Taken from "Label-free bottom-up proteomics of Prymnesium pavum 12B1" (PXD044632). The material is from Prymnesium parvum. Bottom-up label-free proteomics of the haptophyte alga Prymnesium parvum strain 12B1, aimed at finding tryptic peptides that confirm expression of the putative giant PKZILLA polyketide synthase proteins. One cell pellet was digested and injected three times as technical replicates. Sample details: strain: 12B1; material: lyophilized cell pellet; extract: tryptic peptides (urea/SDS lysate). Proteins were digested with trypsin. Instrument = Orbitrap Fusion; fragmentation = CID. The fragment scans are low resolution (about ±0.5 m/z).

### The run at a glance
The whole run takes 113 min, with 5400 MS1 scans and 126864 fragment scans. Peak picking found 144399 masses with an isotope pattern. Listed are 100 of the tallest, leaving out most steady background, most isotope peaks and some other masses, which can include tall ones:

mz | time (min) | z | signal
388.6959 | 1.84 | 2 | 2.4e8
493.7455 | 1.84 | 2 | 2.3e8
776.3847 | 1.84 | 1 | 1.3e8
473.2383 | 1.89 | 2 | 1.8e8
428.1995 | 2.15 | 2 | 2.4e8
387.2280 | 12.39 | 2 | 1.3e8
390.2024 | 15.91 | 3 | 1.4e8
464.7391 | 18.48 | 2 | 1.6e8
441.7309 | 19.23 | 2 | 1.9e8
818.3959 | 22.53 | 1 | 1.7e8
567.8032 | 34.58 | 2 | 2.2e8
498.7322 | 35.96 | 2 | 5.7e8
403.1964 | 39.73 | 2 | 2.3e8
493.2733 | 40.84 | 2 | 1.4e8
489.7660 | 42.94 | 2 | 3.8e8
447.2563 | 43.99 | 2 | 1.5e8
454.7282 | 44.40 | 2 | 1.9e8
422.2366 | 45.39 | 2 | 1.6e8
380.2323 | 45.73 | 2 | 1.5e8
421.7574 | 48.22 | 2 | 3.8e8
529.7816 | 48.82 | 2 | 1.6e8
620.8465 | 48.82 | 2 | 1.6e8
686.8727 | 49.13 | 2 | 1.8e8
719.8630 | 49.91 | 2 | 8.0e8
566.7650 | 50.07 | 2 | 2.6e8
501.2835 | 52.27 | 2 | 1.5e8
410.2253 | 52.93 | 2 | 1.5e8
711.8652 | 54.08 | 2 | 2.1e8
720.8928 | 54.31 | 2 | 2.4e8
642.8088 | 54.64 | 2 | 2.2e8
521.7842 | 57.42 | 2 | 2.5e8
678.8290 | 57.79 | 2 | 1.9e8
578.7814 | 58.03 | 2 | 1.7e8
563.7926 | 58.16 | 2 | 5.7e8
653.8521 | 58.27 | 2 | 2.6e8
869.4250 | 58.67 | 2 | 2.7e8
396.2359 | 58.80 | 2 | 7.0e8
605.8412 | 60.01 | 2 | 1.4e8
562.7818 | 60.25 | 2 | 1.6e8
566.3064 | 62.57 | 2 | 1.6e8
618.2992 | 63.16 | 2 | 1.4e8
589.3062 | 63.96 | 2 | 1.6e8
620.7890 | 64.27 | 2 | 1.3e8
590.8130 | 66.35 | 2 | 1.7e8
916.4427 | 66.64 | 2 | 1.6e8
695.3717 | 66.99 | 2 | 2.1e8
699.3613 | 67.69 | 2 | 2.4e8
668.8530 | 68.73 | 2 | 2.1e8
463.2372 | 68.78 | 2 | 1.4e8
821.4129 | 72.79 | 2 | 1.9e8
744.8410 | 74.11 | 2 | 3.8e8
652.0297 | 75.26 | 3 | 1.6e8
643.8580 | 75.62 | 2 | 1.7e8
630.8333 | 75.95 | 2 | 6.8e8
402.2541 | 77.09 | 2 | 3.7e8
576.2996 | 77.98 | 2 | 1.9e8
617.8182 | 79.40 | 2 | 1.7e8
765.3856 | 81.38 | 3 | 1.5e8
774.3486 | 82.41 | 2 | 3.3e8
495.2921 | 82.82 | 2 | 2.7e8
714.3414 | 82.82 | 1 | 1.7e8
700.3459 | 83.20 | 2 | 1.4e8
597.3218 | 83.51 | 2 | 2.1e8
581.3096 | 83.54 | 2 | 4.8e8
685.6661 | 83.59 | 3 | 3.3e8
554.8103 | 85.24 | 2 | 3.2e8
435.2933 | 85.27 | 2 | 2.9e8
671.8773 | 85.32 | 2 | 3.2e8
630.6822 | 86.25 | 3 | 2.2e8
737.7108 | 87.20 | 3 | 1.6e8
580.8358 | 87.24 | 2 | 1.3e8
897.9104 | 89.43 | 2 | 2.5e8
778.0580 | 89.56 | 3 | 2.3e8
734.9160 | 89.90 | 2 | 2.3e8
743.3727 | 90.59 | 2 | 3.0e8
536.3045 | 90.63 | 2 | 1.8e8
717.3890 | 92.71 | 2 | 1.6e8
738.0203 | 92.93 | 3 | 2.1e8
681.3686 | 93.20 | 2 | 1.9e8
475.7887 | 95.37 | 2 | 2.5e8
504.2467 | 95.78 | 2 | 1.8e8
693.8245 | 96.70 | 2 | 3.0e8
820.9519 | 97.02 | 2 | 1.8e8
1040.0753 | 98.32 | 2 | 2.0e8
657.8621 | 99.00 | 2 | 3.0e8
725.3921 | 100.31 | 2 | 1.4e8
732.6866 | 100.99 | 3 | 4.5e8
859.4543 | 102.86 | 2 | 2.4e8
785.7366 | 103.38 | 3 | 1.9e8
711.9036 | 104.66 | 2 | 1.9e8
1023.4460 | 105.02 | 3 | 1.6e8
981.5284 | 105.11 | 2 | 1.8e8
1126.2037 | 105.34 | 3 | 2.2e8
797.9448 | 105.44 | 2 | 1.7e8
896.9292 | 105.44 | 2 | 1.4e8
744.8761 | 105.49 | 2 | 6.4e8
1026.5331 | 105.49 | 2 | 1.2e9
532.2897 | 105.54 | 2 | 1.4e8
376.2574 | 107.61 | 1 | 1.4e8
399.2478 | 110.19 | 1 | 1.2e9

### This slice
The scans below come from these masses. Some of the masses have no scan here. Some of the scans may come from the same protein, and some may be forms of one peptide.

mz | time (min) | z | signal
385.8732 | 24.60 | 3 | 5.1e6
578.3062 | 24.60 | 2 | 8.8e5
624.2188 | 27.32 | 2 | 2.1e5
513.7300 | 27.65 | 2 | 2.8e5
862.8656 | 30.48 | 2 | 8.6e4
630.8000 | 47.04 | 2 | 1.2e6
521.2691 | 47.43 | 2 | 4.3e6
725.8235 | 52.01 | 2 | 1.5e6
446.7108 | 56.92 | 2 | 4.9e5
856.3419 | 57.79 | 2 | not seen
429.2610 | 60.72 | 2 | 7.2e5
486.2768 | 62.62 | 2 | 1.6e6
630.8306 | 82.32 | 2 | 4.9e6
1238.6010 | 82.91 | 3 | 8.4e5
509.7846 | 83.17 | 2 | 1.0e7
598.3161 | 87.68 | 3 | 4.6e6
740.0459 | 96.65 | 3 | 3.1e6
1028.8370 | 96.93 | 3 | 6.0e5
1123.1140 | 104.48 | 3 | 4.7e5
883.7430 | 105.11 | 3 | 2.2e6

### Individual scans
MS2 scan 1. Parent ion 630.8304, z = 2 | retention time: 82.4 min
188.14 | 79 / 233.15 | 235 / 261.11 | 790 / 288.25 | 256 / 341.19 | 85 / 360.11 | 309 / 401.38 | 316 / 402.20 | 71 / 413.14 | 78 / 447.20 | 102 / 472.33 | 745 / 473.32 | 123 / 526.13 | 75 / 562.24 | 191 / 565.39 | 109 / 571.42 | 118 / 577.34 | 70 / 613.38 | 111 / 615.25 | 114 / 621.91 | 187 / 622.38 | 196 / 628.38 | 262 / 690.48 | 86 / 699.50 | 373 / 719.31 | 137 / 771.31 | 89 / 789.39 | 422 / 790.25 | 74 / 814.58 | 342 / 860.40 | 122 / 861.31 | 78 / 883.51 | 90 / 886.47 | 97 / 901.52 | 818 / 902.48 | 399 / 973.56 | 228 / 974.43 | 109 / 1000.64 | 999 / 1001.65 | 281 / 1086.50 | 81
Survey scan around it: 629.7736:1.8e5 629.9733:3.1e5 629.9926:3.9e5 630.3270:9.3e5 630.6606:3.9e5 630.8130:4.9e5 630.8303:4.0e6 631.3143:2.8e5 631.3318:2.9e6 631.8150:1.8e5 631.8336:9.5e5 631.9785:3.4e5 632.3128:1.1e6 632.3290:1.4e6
Assigned peaks:
y2	288.25
y3	401.38
y4	472.33
y5	571.42
y6	628.38
y7	699.50
y8	814.58
y9	901.52
y10	1000.64
y11^2	565.39
b2	261.11
b3	360.11
b4	447.20
b5	562.24
b8	789.39
b9	860.40
b10	973.56
b11	1086.50
y9-H2O	883.51
b6-H2O	615.25
b8-H2O	771.31
a2	233.15
prec-H2O^2	621.91
y3 iso1	402.20
y4 iso1	473.32
b8 iso1	790.25
b9 iso1	861.31
y9 iso1	902.48
b10 iso1	974.43
y10 iso1	1001.65
Top hit: MEVSDAGVAILR
Estimated probability: 99%

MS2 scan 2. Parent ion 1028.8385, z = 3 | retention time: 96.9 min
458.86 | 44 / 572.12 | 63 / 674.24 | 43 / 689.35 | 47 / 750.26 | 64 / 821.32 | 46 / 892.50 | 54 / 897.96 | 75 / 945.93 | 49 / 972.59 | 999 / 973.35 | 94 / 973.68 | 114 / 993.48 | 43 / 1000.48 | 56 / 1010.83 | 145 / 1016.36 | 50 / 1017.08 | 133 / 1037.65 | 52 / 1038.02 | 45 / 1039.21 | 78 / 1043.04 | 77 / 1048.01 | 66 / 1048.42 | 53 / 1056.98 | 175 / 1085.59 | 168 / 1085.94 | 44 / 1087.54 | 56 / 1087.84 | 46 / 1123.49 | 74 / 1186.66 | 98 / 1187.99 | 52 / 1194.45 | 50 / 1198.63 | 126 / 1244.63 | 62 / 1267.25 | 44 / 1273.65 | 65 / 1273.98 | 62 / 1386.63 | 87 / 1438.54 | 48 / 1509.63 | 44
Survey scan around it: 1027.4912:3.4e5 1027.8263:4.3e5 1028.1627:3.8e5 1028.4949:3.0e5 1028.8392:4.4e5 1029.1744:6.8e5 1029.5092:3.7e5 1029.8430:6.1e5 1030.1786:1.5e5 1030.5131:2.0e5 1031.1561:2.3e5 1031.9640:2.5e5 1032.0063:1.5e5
Assigned peaks:
y10	972.59
y11	1085.59
y12	1186.66
y13	1273.65
y20^2	1017.08
y23^2	1198.63
b6	689.35
b12	1438.54
b13	1509.63
b18^2	1000.48
b19^2	1056.98
b10-H2O	1194.45
b19-H2O^2	1048.01
Top hit: EM[Oxidation]EAIVPEHC[Carbamidomethyl]IIASNTSTLPIGEIASASK
Estimated probability: 90%

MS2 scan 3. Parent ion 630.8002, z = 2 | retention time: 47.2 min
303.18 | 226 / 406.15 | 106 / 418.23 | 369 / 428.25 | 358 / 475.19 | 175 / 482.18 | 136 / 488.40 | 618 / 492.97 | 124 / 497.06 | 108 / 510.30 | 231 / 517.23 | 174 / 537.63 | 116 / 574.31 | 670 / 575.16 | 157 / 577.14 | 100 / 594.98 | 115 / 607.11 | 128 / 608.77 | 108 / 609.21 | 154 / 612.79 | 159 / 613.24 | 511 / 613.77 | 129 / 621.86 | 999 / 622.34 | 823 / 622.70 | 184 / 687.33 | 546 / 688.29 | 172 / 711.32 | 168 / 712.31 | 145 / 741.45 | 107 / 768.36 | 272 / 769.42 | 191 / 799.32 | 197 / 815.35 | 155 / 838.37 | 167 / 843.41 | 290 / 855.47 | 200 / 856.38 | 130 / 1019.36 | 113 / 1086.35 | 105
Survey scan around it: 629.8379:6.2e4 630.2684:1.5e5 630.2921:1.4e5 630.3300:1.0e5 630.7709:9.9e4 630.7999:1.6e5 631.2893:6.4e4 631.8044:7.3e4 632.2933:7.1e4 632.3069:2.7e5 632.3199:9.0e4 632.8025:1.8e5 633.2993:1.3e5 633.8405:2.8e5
Assigned peaks:
y2	303.18
y3	418.23
y4	517.23
y5	574.31
y7	815.35
y8^2	488.40
b8	843.41
b10	1086.35
b4-H2O	428.25
y6 or b6	687.33
prec-H2O^2	621.86
y5 iso1	575.16
Top hit: ADVC[Carbamidomethyl]QLGVDQR
Estimated probability: 99%

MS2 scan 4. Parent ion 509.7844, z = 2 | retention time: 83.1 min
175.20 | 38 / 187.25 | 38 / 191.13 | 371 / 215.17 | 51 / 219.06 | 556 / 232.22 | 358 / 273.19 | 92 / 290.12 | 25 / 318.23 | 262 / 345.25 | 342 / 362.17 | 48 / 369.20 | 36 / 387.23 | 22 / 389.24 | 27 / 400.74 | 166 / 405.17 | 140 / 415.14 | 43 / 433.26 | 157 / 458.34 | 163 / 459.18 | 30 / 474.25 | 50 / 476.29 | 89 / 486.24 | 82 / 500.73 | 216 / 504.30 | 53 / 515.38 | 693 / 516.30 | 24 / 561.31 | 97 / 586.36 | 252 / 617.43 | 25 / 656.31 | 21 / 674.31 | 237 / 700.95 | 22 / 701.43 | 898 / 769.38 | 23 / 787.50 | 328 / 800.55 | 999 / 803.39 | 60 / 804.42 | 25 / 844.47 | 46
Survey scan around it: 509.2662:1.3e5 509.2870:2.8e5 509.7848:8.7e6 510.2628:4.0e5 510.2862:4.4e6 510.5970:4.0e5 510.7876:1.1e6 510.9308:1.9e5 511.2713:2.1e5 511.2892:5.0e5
Assigned peaks:
y1	175.20
y2	232.22
y3	345.25
y4	458.34
y5	515.38
y6	586.36
y7	701.43
y8	800.55
y8^2	400.74
y9^2	474.25
b2	219.06
b3	318.23
b4	433.26
b5	504.30
b6	561.31
b7	674.31
b8	787.50
b9	844.47
y2-NH3	215.17
b4-H2O	415.14
b5-H2O	486.24
b7-H2O	656.31
b8-H2O	769.38
a2	191.13
a3	290.12
a4	405.17
a5	476.29
prec-H2O^2	500.73
y4 iso1	459.18
y5 iso1	516.30
Top hit: AFVDAGLLGR
Estimated probability: 99%

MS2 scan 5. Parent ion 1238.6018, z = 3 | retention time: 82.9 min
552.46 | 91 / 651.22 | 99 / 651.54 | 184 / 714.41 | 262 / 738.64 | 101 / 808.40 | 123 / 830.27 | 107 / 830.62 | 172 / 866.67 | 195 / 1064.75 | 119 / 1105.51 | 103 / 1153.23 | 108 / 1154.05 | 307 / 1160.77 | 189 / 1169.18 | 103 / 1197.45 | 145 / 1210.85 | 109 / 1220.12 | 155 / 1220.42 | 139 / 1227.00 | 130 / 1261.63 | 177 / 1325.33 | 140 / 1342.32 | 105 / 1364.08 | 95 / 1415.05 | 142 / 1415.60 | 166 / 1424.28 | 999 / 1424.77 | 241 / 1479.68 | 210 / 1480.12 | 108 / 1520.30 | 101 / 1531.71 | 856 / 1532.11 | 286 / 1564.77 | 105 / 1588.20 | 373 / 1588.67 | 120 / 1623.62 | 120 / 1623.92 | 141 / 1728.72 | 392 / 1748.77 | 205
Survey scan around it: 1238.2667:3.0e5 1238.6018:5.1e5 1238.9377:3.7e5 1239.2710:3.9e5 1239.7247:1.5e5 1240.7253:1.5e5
Assigned peaks:
y8	830.62
y11^2	552.46
y13	1261.63
y16	1564.77
y18	1748.77
y22^2	1105.51
y23^2	1154.05
y27^2	1325.33
y29^2	1424.28
y31^2	1531.71
y32^2	1588.20
y33^2	1623.92
y35^2	1728.72
y35^3	1153.23
b8	651.54
b9	738.64
b10	866.67
b12	1064.75
b25^2	1169.18
b26^2	1227.00
b33^2	1520.30
Top hit: GGAAPLALSQPTPASSPPVHQSPSTDASSADGVDAALER with an M+1 precursor
Estimated probability: 90%

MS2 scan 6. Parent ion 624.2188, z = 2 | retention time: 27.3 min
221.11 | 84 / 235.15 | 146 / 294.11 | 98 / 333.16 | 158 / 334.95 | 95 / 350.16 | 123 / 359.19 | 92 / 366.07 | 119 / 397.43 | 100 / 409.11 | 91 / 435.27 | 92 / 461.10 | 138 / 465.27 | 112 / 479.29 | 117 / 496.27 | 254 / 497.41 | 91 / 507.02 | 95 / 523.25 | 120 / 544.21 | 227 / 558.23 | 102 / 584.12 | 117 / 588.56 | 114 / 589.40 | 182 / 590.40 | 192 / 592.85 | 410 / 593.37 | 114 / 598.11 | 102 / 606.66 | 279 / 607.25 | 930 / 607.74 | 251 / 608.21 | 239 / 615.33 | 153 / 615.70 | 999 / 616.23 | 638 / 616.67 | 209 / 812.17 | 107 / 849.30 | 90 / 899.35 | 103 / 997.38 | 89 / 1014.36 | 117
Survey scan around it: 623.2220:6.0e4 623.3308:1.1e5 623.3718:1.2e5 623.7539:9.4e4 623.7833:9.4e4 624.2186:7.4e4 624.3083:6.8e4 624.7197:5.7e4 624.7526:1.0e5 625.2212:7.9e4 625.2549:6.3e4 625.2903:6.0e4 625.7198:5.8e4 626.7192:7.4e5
Assigned peaks: no assignments
Top hit: unidentified

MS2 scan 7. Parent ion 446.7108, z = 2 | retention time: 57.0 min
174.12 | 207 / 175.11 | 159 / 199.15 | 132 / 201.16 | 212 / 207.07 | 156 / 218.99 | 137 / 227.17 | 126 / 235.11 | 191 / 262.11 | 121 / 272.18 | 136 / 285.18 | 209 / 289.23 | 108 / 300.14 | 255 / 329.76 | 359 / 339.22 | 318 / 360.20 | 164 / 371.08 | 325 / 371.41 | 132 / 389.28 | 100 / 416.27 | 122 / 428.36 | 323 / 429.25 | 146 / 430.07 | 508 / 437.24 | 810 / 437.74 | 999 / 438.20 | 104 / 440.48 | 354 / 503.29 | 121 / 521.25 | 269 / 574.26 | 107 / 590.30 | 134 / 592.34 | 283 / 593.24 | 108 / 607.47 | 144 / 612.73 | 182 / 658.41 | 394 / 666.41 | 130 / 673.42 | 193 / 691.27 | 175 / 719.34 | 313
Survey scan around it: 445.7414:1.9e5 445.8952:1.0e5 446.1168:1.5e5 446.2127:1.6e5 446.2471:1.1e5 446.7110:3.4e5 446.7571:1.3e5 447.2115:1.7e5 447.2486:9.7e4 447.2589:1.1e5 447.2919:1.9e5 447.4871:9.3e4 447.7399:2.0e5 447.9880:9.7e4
Assigned peaks:
y3	416.27
y4	503.29
y6	719.34
y6^2	360.20
b1	174.12
b2	289.23
b5	590.30
y2-H2O	285.18
prec-H2O^2	437.74
Top hit: [Acetyl]-MDTSLQR
Estimated probability: 99%

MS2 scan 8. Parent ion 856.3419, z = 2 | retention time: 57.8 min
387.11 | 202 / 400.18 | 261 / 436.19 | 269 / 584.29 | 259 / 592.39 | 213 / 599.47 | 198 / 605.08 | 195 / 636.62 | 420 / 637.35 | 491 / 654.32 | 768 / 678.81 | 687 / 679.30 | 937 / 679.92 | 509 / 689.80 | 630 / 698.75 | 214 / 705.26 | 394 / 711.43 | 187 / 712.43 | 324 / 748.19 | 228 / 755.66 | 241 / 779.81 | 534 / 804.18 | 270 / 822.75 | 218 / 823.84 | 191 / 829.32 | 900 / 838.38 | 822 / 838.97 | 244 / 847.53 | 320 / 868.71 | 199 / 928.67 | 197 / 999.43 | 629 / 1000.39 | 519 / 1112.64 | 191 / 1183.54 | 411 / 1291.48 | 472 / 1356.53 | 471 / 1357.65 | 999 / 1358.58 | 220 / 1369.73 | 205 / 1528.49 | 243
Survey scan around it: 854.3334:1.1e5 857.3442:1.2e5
Assigned peaks:
y5	592.39
y12	1291.48
y13^2	689.80
b7	748.19
prec-H2O^2	847.53
Top hit: FSVSPDDADGEGAEC[Carbamidomethyl]R
Estimated probability: 90%

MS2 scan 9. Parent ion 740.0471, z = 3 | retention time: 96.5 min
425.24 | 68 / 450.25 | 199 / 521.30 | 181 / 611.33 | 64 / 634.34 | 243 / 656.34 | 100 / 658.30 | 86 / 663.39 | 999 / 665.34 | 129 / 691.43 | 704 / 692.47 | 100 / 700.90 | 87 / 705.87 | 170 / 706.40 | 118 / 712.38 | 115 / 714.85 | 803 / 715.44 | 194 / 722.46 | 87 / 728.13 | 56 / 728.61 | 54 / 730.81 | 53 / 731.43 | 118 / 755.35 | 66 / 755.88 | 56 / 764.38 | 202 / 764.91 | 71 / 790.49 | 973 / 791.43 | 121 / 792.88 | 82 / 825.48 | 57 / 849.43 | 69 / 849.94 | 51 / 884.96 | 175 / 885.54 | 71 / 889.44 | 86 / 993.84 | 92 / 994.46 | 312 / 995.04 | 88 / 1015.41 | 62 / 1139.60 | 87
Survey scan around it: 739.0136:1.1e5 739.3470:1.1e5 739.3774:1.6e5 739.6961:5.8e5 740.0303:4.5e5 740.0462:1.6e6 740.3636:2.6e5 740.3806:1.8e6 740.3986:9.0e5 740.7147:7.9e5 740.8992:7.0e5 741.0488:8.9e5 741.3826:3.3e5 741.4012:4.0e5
Assigned peaks:
y4	450.25
y5	521.30
y6	634.34
y7	691.43
y8	790.49
y9	889.44
b9	1015.41
b12^2	665.34
b13^2	714.85
b14^2	764.38
b15^2	792.88
b16^2	849.43
b17^2	884.96
b12-H2O^2	656.34
b13-H2O^2	705.87
b14-H2O^2	755.35
y7 iso1	692.47
y8 iso1	791.43
Top hit: LTQYGHDSILSNVVGLADTSK
Estimated probability: 90%

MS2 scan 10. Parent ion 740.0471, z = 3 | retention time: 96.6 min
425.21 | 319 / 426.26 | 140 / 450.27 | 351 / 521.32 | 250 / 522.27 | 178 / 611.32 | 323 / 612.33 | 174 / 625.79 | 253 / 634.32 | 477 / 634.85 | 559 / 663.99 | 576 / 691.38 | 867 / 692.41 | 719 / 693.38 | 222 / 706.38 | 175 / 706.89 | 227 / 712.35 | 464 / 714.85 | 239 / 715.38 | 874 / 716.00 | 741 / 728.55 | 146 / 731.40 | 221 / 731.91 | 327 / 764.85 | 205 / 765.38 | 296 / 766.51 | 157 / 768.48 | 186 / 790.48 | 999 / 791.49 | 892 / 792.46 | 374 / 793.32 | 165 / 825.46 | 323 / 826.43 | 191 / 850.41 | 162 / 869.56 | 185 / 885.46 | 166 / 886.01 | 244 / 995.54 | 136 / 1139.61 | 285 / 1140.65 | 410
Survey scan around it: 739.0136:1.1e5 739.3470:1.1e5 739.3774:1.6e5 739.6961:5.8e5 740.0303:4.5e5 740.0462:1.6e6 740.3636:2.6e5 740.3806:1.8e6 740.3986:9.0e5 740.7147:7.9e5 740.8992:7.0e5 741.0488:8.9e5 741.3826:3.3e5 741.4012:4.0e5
The same precursor as scan 9 and at about the same time. The peaks in common include that scan's b13^2, b14^2, y4, y5, y6, y7 and y8.
Assigned peaks:
y4	450.27
y5	521.32
y6	634.32
y7	691.38
y8	790.48
b13^2	714.85
b14^2	764.85
b8-NH3 or b17^2	885.46
Top hit: LTQYGHDSILSNVVGLADTSK
Estimated probability: 90%

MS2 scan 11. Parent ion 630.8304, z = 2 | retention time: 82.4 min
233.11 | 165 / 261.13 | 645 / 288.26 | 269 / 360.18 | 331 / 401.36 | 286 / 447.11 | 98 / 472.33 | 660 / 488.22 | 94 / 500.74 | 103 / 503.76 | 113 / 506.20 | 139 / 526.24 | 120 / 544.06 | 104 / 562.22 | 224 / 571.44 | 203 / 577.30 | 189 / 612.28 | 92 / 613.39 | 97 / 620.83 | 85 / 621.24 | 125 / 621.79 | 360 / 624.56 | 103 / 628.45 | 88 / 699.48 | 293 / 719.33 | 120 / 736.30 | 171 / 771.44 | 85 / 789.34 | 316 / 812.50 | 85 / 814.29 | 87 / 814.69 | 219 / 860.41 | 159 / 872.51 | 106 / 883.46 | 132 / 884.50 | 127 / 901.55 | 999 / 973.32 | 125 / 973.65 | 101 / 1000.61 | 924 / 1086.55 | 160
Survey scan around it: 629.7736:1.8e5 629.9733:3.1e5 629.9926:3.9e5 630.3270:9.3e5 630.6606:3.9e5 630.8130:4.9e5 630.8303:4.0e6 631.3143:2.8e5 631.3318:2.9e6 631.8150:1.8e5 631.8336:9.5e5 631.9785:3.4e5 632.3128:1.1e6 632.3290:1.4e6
Same precursor as scan 1 and at about the same time. The peaks in common include scan 1's y2, y3, y4, y5, y6, y7, y9 and y10.
Assigned peaks:
y2	288.26
y3	401.36
y4	472.33
y5	571.44
y6	628.45
y7	699.48
y9	901.55
y10	1000.61
y10^2	500.74
b2	261.13
b3	360.18
b4	447.11
b5	562.22
b8	789.34
b9	860.41
b11	1086.55
b8-H2O	771.44
a2	233.11
prec-H2O^2	621.79
Top hit: MEVSDAGVAILR
Estimated probability: 99%

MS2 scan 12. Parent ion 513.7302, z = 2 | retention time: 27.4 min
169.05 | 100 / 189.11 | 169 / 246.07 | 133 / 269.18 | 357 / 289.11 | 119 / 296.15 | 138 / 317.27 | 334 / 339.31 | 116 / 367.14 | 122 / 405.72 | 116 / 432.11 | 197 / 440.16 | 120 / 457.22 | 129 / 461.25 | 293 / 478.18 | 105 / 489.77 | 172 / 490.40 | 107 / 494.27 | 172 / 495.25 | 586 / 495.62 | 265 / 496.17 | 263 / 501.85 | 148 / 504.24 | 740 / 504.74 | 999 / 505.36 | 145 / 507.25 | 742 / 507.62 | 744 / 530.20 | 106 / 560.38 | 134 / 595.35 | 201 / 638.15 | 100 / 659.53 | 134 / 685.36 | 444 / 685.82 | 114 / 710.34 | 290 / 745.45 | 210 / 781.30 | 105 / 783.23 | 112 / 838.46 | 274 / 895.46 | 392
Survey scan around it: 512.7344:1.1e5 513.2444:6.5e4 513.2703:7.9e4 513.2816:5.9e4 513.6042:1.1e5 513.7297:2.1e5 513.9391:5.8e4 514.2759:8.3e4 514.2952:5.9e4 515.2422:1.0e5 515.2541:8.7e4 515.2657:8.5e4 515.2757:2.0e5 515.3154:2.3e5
Assigned peaks:
y4	494.27
y5	595.35
y6	710.34
y7	781.30
y8	838.46
y9	895.46
b2	189.11
b3	246.07
b4	317.27
b5	432.11
a4 or y5-H2O^2	289.11
prec-H2O^2	504.74
Top hit: MGGADTSM[Oxidation]LK
Estimated probability: 99%

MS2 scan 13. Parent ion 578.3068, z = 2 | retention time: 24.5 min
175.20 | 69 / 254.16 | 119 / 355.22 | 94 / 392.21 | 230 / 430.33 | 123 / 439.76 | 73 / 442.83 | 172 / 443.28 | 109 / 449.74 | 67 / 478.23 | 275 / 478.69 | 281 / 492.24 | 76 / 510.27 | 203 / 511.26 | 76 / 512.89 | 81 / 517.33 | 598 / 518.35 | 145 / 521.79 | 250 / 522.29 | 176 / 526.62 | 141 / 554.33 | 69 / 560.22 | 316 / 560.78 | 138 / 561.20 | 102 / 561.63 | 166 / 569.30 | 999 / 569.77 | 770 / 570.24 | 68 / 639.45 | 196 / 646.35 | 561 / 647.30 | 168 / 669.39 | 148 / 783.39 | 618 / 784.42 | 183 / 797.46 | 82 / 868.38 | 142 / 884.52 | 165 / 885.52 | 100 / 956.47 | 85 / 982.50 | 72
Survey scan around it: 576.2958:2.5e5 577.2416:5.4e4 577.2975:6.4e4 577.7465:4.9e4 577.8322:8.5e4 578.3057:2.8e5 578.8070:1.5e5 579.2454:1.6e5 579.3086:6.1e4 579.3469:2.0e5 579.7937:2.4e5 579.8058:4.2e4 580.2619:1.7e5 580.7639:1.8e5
Assigned peaks:
y1	175.20
y4	430.33
y5	517.33
y6	646.35
y7	783.39
y7^2	392.21
y8	884.52
y8^2	442.83
y9^2	478.23
y10^2	521.79
b5	510.27
b6	639.45
b8	797.46
b9	868.38
y10-H2O^2	512.89
b3-H2O	254.16
b4-H2O	355.22
b5-H2O	492.24
prec-H2O^2	569.30
b5 iso1	511.26
y5 iso1	518.35
y6 iso1	647.30
y7 iso1	784.42
y8 iso1	885.52
Top hit: LSATHESAALR
Estimated probability: 99%

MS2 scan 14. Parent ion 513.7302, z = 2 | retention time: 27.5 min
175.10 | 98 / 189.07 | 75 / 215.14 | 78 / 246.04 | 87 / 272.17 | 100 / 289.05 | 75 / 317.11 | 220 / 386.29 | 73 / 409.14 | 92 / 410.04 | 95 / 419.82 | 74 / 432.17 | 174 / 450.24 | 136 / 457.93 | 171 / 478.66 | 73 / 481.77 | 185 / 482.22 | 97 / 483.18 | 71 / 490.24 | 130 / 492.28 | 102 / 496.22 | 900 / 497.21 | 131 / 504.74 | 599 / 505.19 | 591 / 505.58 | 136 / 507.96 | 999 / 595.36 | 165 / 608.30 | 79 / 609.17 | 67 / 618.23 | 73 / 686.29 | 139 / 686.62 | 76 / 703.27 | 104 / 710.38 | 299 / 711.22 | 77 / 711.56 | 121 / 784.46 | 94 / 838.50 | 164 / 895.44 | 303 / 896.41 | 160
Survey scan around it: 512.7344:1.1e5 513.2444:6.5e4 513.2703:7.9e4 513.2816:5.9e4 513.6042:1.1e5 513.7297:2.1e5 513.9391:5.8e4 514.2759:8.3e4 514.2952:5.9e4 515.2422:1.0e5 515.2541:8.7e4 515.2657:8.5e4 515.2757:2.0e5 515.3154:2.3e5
The same precursor as scan 12 and at about the same time. Recurring here: that scan's b2, b3, b4, b5, y5, y6, y8 and y9.
Assigned peaks:
y5	595.36
y6	710.38
y8	838.50
y8^2	419.82
y9	895.44
b2	189.07
b3	246.04
b4	317.11
b5	432.17
prec-H2O^2	504.74
y6 iso1	711.22
y9 iso1	896.41
Top hit: MGGADTSM[Oxidation]LK
Estimated probability: 99%

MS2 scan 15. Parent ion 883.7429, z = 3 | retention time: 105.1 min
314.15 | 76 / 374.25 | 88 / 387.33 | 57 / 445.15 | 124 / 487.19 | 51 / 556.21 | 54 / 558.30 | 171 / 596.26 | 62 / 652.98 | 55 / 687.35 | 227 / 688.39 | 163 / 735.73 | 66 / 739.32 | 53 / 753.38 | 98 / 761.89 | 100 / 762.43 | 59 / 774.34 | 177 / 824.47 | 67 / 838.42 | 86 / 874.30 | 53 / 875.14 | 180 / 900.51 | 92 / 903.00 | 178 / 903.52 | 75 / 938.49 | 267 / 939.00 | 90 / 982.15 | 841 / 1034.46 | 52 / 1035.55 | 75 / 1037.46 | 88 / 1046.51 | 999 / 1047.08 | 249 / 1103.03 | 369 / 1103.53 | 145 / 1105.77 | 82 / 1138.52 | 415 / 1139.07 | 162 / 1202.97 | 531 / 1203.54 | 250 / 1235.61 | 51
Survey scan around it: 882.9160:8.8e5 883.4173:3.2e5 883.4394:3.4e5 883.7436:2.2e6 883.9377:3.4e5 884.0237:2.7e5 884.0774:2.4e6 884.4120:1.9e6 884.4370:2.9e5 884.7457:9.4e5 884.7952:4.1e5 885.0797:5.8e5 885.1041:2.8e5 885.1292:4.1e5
Assigned peaks:
y7	824.47
y11^2	652.98
y13^2	739.32
y15^2	838.42
y16^2	903.00
y17^2	938.49
y18^2	982.15
y19^2	1046.51
y20^2	1103.03
y20^3	735.73
y21^2	1138.52
y22^2	1202.97
b3	374.25
b4	445.15
b5	558.30
b6	687.35
y19-H2O^2	1037.46
b7 or y14^2	774.34
Top hit: MLEALESAEQATAITHEGQMAFDR
Estimated probability: 99%

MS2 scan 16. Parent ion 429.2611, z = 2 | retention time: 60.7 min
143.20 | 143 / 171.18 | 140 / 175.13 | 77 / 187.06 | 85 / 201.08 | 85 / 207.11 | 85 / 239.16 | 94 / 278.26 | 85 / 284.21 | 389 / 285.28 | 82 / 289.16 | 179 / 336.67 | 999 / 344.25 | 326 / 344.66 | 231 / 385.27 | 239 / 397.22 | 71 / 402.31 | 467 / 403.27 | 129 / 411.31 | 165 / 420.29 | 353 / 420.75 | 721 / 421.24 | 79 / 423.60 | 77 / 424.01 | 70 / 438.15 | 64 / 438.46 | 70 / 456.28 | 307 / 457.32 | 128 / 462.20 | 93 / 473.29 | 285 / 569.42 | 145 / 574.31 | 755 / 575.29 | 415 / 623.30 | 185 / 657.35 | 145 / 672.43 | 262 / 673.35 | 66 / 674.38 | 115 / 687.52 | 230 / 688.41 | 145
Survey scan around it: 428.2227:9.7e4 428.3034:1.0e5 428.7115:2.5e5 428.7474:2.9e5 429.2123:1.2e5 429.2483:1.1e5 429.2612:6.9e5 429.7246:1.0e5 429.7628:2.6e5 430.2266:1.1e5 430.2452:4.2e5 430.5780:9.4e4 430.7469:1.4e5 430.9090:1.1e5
Assigned peaks:
y1	175.13
y2	289.16
y3	402.31
y4	473.29
y5	574.31
y6	687.52
y6^2	344.25
b2	171.18
b3	284.21
b4	385.27
b5	456.28
b6	569.42
b5-H2O	438.46
a2	143.20
prec-H2O^2	420.75
y3 iso1	403.27
b5 iso1	457.32
Top hit: GLITALNR
Estimated probability: 99%

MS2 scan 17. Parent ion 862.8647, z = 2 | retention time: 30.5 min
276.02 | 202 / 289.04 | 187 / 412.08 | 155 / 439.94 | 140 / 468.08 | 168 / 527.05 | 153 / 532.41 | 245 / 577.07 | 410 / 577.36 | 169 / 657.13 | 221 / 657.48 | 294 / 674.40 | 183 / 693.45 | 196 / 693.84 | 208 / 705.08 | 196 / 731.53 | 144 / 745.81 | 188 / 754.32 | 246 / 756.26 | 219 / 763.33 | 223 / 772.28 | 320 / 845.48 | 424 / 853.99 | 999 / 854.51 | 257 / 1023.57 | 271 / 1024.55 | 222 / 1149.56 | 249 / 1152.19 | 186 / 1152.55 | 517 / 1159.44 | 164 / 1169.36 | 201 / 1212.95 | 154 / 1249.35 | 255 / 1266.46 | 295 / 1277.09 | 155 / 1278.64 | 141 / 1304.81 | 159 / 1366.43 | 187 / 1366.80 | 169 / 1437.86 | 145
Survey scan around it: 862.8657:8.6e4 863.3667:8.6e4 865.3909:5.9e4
Assigned peaks:
y2	276.02
y5	577.07
y6	705.08
y9	1023.57
y10	1152.55
y11	1266.46
y13^2	763.33
y13-H2O^2	754.32
y12-H2O^2 or a6	674.40
y11-NH3 or a11	1249.35
prec-H2O^2	853.99
y9 iso1	1024.55
Top hit: AQC[Carbamidomethyl]VNEC[Carbamidomethyl]SAQETATR
Estimated probability: 99%

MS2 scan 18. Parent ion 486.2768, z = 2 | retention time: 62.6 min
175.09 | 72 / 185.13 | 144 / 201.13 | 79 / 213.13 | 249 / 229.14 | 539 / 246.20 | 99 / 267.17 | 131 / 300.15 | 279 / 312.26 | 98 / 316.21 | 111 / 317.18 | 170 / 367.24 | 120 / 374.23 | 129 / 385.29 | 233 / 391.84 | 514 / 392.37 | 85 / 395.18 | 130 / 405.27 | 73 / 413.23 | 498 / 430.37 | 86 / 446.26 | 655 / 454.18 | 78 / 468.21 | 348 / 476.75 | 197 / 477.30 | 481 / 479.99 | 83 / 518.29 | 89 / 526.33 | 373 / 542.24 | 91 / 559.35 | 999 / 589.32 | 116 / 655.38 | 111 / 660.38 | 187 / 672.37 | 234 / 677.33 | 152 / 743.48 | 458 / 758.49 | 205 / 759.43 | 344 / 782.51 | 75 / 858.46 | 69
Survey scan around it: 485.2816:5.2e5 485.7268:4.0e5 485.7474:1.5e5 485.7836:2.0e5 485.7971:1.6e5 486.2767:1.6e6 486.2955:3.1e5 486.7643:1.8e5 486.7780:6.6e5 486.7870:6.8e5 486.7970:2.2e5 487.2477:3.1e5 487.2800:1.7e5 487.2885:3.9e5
Assigned peaks:
y1	175.09
y2	246.20
y3	317.18
y4	446.26
y5	559.35
y6	672.37
y7	743.48
y8	858.46
b2	229.14
b3	300.15
b4	413.23
b5	526.33
b6	655.38
b4-H2O	395.18
a2	201.13
a4	385.29
prec-H2O^2	477.30
Top hit: LDALIEAAR
Estimated probability: 99%

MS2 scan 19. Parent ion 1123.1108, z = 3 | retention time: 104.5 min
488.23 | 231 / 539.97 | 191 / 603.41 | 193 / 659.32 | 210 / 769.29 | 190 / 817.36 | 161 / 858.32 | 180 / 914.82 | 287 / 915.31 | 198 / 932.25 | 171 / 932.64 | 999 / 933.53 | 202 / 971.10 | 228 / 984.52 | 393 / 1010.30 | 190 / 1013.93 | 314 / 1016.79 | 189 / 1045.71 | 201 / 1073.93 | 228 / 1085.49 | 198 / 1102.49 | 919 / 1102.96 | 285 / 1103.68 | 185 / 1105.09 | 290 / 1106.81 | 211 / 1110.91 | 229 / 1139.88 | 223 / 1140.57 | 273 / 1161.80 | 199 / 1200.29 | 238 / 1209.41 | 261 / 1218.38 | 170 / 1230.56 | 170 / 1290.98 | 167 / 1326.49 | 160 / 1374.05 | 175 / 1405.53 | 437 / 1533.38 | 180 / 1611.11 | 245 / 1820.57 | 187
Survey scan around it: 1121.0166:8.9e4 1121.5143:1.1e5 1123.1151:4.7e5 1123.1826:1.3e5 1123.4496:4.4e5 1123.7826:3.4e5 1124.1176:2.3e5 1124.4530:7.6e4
Assigned peaks:
y4	488.23
y5	603.41
y7	817.36
y8	932.64
y9	1045.71
y10	1102.49
y11	1230.56
y12^2	659.32
y25^2	1290.98
y28^2	1405.53
b13	858.32
b14	915.31
b23	1820.57
b28^2	1161.80
b31^2	1326.49
b36^2	1611.11
b12-H2O	769.29
b15-H2O	984.52
b29-H2O^2	1209.41
b32-H2O^2	1374.05
b29^2 or y23-H2O^2	1218.38
y8 iso1	933.53
Top hit: GGGGGGSGAGGDAGSEGDDDGDDDDSQGLDTLDDLIK
Estimated probability: 90%

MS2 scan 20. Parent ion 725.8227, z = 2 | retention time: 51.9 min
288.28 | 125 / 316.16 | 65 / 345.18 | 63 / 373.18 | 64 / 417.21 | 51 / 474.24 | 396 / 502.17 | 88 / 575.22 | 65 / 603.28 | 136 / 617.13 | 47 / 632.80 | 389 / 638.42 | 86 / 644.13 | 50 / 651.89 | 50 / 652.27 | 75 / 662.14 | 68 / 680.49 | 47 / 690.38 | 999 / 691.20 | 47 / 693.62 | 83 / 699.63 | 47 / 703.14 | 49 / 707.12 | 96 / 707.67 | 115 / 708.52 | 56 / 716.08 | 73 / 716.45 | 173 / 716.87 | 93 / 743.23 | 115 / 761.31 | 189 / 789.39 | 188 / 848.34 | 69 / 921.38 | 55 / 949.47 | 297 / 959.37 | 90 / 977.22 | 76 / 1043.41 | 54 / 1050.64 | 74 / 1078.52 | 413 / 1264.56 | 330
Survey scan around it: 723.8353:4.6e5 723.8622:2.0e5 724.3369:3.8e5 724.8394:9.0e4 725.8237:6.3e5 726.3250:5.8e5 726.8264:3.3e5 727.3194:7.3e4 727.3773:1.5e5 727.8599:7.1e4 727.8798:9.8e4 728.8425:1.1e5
Assigned peaks:
y2	288.28
y3	417.21
y4	474.24
y5	603.28
y6	690.38
y7	789.39
y8	949.47
y9	1078.52
y11	1264.56
y11^2	632.80
b4	373.18
b5	502.17
b6	662.14
b7	761.31
b8	848.34
b6-H2O	644.13
b7-H2O	743.23
b9-H2O	959.37
a4	345.18
prec-H2O^2	716.87
y6 iso1	691.20
Top hit: SVGEEC[Carbamidomethyl]VSEGELR
Estimated probability: 99%

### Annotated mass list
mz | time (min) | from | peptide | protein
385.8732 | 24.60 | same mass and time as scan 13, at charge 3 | LSATHESAALR | enoyl-CoA hydratase (A0AB34K5D5)
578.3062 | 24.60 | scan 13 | LSATHESAALR | enoyl-CoA hydratase (A0AB34K5D5)
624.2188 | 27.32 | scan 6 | unlabelled | -
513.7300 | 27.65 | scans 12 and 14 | MGGADTSM[Oxidation]LK | enoyl-CoA hydratase (A0AB34K5D5)
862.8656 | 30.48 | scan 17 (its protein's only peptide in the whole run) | AQC[Carbamidomethyl]VNEC[Carbamidomethyl]SAQETATR | SPX domain-containing protein (A0AB34IE37) (rests on one peptide)
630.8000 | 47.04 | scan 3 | ADVC[Carbamidomethyl]QLGVDQR | tyrosine--tRNA ligase (A0AB34IGG9)
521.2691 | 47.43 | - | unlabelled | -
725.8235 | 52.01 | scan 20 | SVGEEC[Carbamidomethyl]VSEGELR | tyrosine--tRNA ligase (A0AB34IGG9)
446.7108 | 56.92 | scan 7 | [Acetyl]-MDTSLQR | tyrosine--tRNA ligase (A0AB34IGG9)
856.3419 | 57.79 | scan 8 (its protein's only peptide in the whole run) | FSVSPDDADGEGAEC[Carbamidomethyl]R | homogentisate 1,2-dioxygenase (A0AB34KBR4) (rests on one peptide)
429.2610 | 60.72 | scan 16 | GLITALNR | tyrosine--tRNA ligase (A0AB34IGG9)
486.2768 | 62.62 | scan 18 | LDALIEAAR | tyrosine--tRNA ligase (A0AB34IGG9)
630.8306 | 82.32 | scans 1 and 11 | MEVSDAGVAILR | enoyl-CoA hydratase (A0AB34K5D5)
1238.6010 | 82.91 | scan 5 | GGAAPLALSQPTPASSPPVHQSPSTDASSADGVDAALER with an M+1 precursor | tyrosine--tRNA ligase (A0AB34IGG9)
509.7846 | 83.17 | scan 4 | AFVDAGLLGR | enoyl-CoA hydratase (A0AB34K5D5)
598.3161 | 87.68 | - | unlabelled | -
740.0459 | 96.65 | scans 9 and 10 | LTQYGHDSILSNVVGLADTSK | enoyl-CoA hydratase (A0AB34K5D5)
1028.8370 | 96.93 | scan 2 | EM[Oxidation]EAIVPEHC[Carbamidomethyl]IIASNTSTLPIGEIASASK | enoyl-CoA hydratase (A0AB34K5D5)
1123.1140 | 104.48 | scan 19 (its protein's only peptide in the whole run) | GGGGGGSGAGGDAGSEGDDDGDDDDSQGLDTLDDLIK | Uncharacterized protein (A0AB34K242) (rests on one peptide)
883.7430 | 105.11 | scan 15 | MLEALESAEQATAITHEGQMAFDR | enoyl-CoA hydratase (A0AB34K5D5)

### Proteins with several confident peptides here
- Scans 1, 2, 4, 9, 10, 11, 12, 13, 14 and 15: 7 peptides of enoyl-CoA hydratase (AB1Y20_000089, A0AB34K5D5). These scans cover residues 27-38, 91-114, 302-312, 389-409, 438-466 and 592-611 of its 745 residues.
- Scans 3, 5, 7, 16, 18 and 20: 6 peptides of tyrosine--tRNA ligase (AB1Y20_013694, A0AB34IGG9). These scans cover residues 1-55, 62-74, 226-236 and 375-382 of its 756 residues.